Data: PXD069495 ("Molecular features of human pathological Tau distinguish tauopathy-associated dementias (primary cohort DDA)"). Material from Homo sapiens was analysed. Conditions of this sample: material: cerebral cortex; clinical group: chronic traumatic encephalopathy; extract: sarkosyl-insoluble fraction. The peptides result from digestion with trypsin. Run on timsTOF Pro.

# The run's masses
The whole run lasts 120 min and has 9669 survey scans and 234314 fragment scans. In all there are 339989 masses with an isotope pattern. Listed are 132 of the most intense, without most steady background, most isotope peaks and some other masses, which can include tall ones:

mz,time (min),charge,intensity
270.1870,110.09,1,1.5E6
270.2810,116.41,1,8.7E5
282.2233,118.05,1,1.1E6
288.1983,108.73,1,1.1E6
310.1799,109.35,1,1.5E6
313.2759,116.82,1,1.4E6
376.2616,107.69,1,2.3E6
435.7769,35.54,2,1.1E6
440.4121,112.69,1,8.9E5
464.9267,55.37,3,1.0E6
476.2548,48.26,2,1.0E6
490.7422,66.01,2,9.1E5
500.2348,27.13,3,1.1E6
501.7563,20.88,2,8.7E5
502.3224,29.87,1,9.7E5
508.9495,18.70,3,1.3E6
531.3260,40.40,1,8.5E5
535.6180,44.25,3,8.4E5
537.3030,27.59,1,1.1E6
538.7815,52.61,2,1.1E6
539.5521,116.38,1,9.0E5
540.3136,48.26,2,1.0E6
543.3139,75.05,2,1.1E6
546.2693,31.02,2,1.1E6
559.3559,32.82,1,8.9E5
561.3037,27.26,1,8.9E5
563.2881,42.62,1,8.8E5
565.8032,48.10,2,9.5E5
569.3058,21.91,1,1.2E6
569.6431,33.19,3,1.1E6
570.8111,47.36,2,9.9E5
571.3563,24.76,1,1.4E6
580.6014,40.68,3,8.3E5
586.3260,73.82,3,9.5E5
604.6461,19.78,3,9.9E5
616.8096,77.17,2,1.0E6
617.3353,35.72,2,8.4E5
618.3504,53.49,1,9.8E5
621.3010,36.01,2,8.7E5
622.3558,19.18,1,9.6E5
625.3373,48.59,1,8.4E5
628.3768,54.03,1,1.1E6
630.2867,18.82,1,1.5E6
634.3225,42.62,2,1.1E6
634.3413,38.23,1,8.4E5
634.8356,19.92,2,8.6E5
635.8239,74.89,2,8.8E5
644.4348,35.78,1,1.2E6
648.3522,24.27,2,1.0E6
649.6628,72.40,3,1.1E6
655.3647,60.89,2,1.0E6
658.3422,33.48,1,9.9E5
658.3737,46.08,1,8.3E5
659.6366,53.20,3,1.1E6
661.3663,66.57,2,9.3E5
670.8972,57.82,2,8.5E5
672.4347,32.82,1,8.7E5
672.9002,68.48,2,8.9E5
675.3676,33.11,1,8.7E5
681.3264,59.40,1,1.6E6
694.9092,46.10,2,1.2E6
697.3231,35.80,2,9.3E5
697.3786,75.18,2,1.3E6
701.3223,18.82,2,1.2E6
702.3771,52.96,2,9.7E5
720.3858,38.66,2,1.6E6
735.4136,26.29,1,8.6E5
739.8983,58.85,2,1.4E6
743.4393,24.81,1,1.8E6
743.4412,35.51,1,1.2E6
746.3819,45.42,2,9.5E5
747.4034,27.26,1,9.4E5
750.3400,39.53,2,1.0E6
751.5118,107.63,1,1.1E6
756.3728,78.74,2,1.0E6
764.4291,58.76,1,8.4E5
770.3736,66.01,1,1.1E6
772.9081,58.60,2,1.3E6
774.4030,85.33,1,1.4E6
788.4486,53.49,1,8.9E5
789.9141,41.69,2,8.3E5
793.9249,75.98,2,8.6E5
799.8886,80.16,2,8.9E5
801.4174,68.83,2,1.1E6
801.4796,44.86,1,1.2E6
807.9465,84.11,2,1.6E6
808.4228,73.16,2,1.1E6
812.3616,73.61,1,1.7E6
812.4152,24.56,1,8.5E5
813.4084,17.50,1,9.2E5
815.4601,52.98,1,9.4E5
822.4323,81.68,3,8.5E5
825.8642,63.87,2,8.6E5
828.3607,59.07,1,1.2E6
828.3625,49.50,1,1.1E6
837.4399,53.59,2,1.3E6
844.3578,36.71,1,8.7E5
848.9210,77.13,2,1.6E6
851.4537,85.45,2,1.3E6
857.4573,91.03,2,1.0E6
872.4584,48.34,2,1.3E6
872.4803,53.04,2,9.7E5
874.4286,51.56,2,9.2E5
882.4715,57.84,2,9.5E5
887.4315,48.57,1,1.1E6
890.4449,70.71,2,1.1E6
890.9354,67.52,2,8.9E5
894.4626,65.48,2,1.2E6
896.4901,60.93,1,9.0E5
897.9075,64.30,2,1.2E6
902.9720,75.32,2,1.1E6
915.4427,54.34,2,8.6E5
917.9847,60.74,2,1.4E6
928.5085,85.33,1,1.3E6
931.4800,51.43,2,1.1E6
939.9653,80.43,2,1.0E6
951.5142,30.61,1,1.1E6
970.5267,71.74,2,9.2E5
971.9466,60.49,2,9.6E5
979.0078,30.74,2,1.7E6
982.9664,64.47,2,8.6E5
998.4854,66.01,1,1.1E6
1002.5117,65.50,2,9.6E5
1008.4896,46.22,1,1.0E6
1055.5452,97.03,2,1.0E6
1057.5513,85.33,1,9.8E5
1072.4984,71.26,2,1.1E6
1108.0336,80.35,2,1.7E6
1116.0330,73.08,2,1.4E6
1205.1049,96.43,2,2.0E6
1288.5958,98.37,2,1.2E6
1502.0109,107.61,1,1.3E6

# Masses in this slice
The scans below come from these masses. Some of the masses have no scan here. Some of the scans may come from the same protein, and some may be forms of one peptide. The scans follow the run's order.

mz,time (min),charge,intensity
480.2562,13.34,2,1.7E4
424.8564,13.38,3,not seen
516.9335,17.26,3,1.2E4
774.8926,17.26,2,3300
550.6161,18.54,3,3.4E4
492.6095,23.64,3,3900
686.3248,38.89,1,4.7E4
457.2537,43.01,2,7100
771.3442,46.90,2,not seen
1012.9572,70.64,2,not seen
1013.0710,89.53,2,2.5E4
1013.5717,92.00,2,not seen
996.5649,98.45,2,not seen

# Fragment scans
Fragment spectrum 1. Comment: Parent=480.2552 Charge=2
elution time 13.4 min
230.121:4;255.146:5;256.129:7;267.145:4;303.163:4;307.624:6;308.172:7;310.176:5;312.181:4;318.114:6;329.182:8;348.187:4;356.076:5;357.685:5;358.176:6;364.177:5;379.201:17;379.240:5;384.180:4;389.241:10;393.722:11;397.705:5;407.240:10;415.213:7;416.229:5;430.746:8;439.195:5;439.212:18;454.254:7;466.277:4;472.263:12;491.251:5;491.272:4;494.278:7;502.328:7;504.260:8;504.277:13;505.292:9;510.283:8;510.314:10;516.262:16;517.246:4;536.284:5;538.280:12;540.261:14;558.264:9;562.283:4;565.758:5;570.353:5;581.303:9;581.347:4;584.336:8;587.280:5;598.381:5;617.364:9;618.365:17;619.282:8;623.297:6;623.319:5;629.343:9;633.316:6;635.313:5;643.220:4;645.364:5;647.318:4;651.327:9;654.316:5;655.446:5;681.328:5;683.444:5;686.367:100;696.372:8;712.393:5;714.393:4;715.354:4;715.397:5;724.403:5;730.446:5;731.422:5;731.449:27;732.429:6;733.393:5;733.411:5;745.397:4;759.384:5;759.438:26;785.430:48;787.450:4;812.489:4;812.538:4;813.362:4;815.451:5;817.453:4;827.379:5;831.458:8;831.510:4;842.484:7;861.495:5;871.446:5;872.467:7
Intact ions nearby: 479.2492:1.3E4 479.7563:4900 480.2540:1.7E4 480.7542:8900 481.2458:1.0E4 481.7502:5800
Peptide: SSVGLHMTK
P(correct): 0.99
Annotation: y3 (379.201), y4 (516.262), y5 (629.343), y6 (686.367), y7 (785.430), y8 (872.467), b6 (581.303), b3-H2O (256.129), int(GLH) (308.172), int(VGLH) (407.240), int(GLHM) (439.212)

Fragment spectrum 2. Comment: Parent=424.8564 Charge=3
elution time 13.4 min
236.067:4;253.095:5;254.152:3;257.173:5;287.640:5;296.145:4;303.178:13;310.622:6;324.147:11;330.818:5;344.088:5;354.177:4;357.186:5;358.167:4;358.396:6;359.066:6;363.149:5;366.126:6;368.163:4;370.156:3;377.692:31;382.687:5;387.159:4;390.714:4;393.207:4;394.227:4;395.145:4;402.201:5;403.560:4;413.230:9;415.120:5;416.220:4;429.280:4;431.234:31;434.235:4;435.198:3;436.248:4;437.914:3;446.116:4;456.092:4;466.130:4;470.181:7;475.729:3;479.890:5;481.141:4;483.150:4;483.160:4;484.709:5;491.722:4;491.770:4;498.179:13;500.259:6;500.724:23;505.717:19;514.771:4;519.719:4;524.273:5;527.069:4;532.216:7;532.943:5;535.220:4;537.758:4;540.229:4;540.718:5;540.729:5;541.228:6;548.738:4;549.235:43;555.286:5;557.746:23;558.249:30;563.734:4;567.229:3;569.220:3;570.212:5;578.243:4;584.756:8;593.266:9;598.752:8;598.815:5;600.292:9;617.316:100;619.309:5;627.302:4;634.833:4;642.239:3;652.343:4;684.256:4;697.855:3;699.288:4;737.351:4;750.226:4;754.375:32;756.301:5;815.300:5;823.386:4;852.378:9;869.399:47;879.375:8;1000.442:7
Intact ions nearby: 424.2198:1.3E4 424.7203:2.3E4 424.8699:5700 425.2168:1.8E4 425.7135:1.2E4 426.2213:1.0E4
Peptide: SANMDHWQQR
P(correct): 0.99
Annotation: y2 (303.178), y3 (431.234), y4 (617.316), y5 (754.375), y5^2 (377.692), y6 (869.399), y6^2 (435.198), y7 (1000.442), y7^2 (500.724), y8^2 (557.746), y9^2 (593.266), y4-NH3 (600.292), y5-NH3 (737.351), y6-NH3 (852.378), y7-H2O^2 (491.722), y8-H2O^2 (548.738), y8-NH3^2 (549.235), y9-NH3^2 (584.756), b9-H2O^2 (540.718), int(DH) (253.095), int(HW) (324.147), int(NMDH) (498.179), int(DHWQ) (567.229), int(MDHW) (570.212), y8^2 isotope (558.249)

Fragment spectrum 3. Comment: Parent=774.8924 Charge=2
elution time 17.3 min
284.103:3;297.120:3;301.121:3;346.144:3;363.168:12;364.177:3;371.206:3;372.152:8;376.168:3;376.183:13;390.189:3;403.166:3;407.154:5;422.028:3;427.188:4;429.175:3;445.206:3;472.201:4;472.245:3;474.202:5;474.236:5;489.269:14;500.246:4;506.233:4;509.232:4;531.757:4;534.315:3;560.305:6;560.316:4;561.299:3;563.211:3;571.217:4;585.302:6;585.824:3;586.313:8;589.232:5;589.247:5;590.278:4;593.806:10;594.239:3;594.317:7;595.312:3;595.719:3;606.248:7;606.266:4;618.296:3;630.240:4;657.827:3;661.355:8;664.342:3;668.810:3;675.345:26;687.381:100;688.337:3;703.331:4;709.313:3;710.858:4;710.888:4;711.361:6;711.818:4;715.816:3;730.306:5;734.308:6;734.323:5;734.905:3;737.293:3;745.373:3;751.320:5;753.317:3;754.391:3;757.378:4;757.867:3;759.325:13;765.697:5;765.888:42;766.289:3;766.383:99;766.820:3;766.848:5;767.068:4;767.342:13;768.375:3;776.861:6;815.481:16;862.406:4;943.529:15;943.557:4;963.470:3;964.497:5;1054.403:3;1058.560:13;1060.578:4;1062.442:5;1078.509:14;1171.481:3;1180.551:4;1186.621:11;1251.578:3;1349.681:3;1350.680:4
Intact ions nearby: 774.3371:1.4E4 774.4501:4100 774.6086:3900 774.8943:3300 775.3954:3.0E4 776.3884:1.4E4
Peptide: QAYQDQKPGTSGLR
P(correct): 0.99
Annotation: y7 (687.381), y8 (815.481), y9 (943.529), y10 (1058.560), y11 (1186.621), y11^2 (593.806), y12 (1349.681), y12^2 (675.345), y13^2 (710.858), b3 (363.168), b5 (606.248), b6 (734.308), b7 (862.406), y11-NH3^2 (585.302), b3-NH3 (346.144), b4-NH3 (474.202), b5-NH3 (589.232), precursor-H2O^2 (765.888), precursor-NH3^2 (766.383), int(QDQ) (372.152), int(YQD) (407.154), int(QDQK) (500.246), y13^2 isotope (711.361), y12 isotope (1350.680)

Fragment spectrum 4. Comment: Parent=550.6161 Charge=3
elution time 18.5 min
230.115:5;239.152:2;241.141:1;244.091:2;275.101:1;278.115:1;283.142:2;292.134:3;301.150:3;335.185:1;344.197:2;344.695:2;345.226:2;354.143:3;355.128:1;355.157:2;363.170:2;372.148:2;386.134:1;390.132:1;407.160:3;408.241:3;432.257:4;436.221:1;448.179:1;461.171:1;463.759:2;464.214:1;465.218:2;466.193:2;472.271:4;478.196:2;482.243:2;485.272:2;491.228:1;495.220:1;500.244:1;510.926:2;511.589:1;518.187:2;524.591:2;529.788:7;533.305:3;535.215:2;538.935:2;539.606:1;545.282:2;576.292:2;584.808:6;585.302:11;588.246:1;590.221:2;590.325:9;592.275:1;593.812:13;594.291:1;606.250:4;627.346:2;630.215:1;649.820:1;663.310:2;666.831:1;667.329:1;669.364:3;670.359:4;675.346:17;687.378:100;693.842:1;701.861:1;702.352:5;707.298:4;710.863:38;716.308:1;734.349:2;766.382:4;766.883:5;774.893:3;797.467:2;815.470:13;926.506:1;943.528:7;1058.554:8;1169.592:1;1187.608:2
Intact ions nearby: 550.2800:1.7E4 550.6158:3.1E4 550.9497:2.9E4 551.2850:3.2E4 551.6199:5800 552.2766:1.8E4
Relative to scan 3, this peptide measures about 101.06 Da heavier. Recurring here: scan 3's y7, y8, y9, y10, y11^2, y12^2 and y13^2. Moved by the same mass: that scan's b3 to 464.214 (b4 here), b5 to 707.298 (b6 here).
Peptide: TQAYQDQKPGTSGLR
P(correct): 0.99
Annotation: y3 (345.226), y4 (432.257), y5 (533.305), y6 (590.325), y7 (687.378), y7^2 (344.197), y8 (815.470), y8^2 (408.241), y9 (943.528), y9^2 (472.271), y10 (1058.554), y10^2 (529.788), y11^2 (593.812), y12^2 (675.346), y13^2 (710.863), y14^2 (774.893), b2 (230.115), b3 (301.150), b4 (464.214), b5 (592.275), b6 (707.298), y7-H2O (669.364), y7-NH3 (670.359), y7-H2O^2 (335.185), y8-H2O (797.467), y9-NH3 (926.506), y9-NH3^2 (463.759), y11-NH3 (1169.592), y11-H2O^2 (584.808), y11-NH3^2 (585.302), y12-NH3^2 (666.831), y13-H2O^2 (701.861), y13-NH3^2 (702.352), y14-NH3^2 (766.382), b3-H2O (283.142), a4 (436.221), int(QD) (244.091), int(QAY) (363.170), int(YQD) (407.160), int(AYQD) (478.196), int(QAYQ) (491.228), int(QDQK) (500.244), int(YQDQ) (535.215), y12-NH3^2 isotope (667.329), y14-NH3^2 isotope (766.883)

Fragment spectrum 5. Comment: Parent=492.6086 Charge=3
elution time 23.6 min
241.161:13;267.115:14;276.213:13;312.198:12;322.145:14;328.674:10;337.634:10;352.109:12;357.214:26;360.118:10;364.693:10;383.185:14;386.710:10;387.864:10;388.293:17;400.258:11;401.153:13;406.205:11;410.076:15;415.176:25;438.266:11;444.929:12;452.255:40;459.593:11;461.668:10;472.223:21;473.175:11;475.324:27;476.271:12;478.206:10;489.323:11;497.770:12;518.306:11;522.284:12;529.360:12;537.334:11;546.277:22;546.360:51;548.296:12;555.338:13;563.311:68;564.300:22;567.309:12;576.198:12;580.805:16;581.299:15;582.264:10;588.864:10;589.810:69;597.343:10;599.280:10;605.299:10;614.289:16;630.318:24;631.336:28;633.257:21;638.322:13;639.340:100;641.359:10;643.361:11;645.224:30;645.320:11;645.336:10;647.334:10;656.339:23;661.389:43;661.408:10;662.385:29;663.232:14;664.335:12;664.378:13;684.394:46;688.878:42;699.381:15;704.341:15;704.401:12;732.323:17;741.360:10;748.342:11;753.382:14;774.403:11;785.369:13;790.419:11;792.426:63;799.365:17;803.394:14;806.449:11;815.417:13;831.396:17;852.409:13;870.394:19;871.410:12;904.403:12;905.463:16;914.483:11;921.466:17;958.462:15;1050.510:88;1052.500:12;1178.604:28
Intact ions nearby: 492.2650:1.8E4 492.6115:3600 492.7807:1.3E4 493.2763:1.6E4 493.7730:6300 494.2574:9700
Peptide: VVVKEEMDASIKK
P(correct): 0.99
Annotation: y3 (388.293), y4 (475.324), y5 (546.360), y6 (661.389), y7 (792.426), y8 (921.466), y9 (1050.510), y10 (1178.604), y10^2 (589.810), y11^2 (639.340), y12^2 (688.878), b6 (684.394), b7 (815.417), y7-H2O (774.403), y10-H2O^2 (580.805), y10-NH3^2 (581.299), b5-H2O (537.334), int(VKE) (357.214), int(ASIK) (400.258)

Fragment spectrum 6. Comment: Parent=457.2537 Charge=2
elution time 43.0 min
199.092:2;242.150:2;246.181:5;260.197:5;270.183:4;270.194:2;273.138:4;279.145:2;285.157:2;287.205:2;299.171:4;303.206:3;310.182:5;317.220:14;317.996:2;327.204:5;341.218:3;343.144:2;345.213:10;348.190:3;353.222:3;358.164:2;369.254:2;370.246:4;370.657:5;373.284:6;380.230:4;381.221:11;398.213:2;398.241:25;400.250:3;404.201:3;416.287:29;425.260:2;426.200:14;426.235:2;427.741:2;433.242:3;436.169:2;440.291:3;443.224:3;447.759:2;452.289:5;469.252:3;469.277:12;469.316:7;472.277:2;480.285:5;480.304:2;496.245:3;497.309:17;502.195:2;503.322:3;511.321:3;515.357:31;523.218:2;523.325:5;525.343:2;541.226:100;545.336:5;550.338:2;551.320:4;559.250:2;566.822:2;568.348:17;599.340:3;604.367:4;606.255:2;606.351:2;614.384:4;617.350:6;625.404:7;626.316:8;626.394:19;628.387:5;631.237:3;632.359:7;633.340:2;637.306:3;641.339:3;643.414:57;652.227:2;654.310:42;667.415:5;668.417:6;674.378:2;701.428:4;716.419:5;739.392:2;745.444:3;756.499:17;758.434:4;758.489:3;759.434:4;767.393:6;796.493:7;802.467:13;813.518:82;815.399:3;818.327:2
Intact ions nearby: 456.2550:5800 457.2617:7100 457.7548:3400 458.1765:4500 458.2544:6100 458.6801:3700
Peptide: QS(-18.01)VEDILK
P(correct): 0.90
Annotation: y2 (260.197), y3 (373.284), y5 (617.350), y6 (716.419), b4 (426.200), b5 (541.226), b6 (654.310), b7 (767.393), y5-H2O (599.340), b3-H2O (279.145), b5-H2O (523.218), a6 (626.316), int(EDI) (358.164)

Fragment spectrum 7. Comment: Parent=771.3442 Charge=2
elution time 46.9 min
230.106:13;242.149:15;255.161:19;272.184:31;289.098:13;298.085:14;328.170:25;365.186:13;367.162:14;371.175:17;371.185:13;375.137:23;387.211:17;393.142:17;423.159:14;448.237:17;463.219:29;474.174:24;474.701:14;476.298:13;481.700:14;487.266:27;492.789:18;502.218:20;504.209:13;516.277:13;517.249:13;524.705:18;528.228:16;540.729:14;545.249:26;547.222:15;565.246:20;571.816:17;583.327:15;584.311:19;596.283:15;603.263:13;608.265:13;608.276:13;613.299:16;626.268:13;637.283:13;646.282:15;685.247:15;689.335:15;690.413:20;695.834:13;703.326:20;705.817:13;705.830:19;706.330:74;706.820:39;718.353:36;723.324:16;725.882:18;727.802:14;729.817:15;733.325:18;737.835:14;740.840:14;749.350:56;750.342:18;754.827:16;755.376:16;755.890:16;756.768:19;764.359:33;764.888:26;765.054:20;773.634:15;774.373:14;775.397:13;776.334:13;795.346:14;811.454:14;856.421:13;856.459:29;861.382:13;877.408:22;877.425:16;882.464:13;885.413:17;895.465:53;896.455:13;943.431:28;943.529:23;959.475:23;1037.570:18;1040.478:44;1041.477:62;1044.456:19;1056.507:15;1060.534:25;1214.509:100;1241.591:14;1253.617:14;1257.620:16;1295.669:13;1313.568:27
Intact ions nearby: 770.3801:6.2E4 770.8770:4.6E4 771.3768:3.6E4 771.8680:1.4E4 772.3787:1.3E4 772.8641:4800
Peptide: MPVC(+71.04)YQC(+71.04)LEEGK
P(correct): 0.99
Annotation: y6 (749.350), y7 (877.408), y8 (1040.478), y9 (1214.509), y10 (1313.568), y11^2 (705.817), b3 (328.170), b4 (502.218)

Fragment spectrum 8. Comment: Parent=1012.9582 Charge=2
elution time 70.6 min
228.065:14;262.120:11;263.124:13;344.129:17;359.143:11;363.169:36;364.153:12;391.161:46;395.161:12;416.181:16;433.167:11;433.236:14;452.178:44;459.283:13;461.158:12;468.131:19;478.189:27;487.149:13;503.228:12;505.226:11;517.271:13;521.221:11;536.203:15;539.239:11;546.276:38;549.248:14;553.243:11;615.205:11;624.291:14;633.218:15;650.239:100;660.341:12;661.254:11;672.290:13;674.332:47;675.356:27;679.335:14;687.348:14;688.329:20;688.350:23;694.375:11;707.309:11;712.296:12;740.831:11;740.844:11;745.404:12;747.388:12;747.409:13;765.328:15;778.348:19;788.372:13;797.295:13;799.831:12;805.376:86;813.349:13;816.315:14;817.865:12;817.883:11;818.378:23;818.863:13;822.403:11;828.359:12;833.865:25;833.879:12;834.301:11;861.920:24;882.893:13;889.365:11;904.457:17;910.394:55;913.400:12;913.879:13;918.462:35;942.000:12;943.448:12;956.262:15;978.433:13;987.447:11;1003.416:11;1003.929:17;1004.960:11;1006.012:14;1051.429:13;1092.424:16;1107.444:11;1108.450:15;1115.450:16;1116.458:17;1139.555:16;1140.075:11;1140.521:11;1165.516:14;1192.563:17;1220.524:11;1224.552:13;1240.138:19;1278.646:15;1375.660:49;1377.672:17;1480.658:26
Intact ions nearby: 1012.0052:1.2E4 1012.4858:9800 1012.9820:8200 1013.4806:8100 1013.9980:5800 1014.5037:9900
Peptide: FNESGDPSC(+71.04)VIMQNWAR
P(correct): 0.99
Annotation: y4 (546.276), y5 (674.332), y6 (805.376), y7 (918.462), y11 (1375.660), y11^2 (688.329), y14^2 (817.883), b2 (262.120), b3 (391.161), b4 (478.189), b6 (650.239), b10 (1107.444), b11 (1220.524), y11-H2O^2 (679.335), b4-NH3 (461.158), b6-NH3 (633.218), b8-H2O (816.315), a3 (363.169), precursor-H2O^2 (1003.929)

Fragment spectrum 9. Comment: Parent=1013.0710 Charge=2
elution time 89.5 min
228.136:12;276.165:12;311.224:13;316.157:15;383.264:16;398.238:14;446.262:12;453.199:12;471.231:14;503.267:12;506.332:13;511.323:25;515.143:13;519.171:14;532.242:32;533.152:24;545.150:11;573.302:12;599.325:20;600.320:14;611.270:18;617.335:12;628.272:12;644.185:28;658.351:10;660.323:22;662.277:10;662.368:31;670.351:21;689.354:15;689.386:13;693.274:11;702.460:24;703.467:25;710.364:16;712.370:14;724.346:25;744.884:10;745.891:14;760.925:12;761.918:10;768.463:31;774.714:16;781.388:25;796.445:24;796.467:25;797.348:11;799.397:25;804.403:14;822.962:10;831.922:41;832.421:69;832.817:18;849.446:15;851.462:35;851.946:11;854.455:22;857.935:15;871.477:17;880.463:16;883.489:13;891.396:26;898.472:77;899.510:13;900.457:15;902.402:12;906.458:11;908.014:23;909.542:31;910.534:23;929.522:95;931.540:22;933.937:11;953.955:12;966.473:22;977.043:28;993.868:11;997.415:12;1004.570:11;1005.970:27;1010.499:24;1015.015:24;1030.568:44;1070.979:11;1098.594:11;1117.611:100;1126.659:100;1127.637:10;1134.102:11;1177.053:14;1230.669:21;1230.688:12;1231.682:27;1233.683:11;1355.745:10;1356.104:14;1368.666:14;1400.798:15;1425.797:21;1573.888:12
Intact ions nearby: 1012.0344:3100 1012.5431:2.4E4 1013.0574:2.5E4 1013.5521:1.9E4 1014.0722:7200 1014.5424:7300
Peptide: LVIGQNGILSTPAVSC(+71.04)IIR
P(correct): 0.90
Annotation: y5 (662.368), y8 (929.522), y9 (1030.568), y10 (1117.611), y11 (1230.688), y13 (1400.798), b4 (383.264), b5 (511.323), precursor-NH3^2 (1004.570)
Likely also present: APPSVFAEVPQAQPVLVFK [z=2] - y4 (506.332), b7 (670.351), y6 (702.460), b8 (799.397), b9 (898.472), y10 (1126.659)

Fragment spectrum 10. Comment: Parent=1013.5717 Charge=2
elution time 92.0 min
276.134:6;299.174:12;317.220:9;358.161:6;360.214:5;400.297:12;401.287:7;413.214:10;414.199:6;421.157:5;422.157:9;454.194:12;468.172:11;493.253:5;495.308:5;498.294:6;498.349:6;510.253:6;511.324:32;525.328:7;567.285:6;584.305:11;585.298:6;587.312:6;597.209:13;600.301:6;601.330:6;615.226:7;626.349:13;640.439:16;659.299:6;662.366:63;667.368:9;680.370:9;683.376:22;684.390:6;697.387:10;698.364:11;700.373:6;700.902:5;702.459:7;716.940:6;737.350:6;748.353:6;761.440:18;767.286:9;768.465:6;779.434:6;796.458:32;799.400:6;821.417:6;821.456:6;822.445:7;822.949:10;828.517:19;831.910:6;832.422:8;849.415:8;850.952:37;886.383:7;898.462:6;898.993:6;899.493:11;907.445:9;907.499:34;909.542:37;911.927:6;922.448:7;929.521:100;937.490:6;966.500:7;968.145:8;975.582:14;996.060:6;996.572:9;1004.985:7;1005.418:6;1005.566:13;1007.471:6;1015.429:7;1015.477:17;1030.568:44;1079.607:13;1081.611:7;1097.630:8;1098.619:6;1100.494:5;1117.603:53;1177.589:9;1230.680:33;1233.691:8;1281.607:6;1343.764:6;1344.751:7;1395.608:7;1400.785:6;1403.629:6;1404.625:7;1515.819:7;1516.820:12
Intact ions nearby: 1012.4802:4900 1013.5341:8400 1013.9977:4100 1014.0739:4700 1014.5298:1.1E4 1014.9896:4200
Relative to scan 9, the neutral mass is about 1.00 Da heavier. Recurring here: scan 9's b5, y5, y8, y9, y10, y11 and y13.
Peptide: LVIGQN(+0.98)GILSTPAVSC(+71.04)IIR
P(correct): 0.99
Annotation: y3 (401.287), y5 (662.366), y6 (761.440), y8 (929.521), y9 (1030.568), y10 (1117.603), y11 (1230.680), y12 (1343.764), y13 (1400.785), y13^2 (700.902), y14 (1515.819), y15^2 (822.445), y16^2 (850.952), y17^2 (907.499), b5 (511.324), b6 (626.349), b7 (683.376), b8 (796.458), b9 (909.542), b10 (996.572), b11 (1097.630), y17-NH3^2 (898.993), b8-NH3 (779.434), b11-H2O (1079.607), a8 (768.465), int(IGQ) (299.174), int(IGQN(+0.98)) (414.199), y15^2 isotope (822.949), y17-NH3^2 isotope (899.493), y14 isotope (1516.820)

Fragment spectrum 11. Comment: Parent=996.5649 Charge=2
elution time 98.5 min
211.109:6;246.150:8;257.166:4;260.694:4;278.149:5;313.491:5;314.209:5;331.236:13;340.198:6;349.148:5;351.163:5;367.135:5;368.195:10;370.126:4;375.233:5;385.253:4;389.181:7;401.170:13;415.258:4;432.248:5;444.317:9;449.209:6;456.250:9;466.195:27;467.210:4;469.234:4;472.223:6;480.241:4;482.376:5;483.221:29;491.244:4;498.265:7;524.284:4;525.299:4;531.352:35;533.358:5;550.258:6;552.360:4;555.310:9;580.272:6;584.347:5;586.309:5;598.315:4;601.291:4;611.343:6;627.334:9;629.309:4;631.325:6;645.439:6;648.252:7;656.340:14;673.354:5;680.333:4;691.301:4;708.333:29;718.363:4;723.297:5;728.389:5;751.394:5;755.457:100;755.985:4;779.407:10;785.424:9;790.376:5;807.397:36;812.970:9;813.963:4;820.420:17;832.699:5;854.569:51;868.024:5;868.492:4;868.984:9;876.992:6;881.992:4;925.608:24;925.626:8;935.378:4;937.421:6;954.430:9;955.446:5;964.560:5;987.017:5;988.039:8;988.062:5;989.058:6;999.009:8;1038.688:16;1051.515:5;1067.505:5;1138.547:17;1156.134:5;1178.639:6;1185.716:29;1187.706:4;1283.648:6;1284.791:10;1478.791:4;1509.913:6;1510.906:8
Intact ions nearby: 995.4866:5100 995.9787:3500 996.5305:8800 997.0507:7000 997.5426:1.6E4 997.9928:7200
Peptide: (+27.99)-INQDPQVMLAPLISIALK
P(correct): 0.30
Annotation: y3 (331.236), y4 (444.317), y5 (531.352), y8 (854.569), y9 (925.608), y10 (1038.688), b8 (954.430), b9 (1067.505), b10 (1138.547), y3-NH3 (314.209), b8-NH3 (937.421), precursor-NH3^2 (988.039)

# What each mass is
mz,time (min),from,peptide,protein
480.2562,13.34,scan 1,SSVGLHMTK,SART3
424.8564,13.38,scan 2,SANMDHWQQR,MAT2B
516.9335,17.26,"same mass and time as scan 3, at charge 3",QAYQDQKPGTSGLR,PGM1
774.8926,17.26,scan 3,QAYQDQKPGTSGLR,PGM1
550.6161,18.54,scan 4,TQAYQDQKPGTSGLR,PGM1
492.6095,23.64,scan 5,VVVKEEMDASIKK,SPATS2
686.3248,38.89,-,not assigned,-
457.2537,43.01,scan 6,QS(-18.01)VEDILK,PGM1
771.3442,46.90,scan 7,MPVC(+71.04)YQC(+71.04)LEEGK,TRIM9
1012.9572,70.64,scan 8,FNESGDPSC(+71.04)VIMQNWAR,SART3
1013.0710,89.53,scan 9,LVIGQNGILSTPAVSC(+71.04)IIR,PGM1
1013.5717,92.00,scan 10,LVIGQN(+0.98)GILSTPAVSC(+71.04)IIR,PGM1
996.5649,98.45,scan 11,(+27.99)-INQDPQVMLAPLISIALK (only a guess),"PGM1, if the peptide is right"

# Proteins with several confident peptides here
- Scans 1 and 8: 2 peptides of Spliceosome associated factor 3, U4/U6 recycling protein (SART3, Q15020). These scans cover residues 215-223 and 464-480 of its 963 residues.
- Scans 3, 4, 6, 9 and 10: 4 peptides of Phosphoglucomutase-1 (PGM1, P36871). These scans cover residues 9-23, 86-104 and 407-414 of its 562 residues. Scan 11 may belong here too.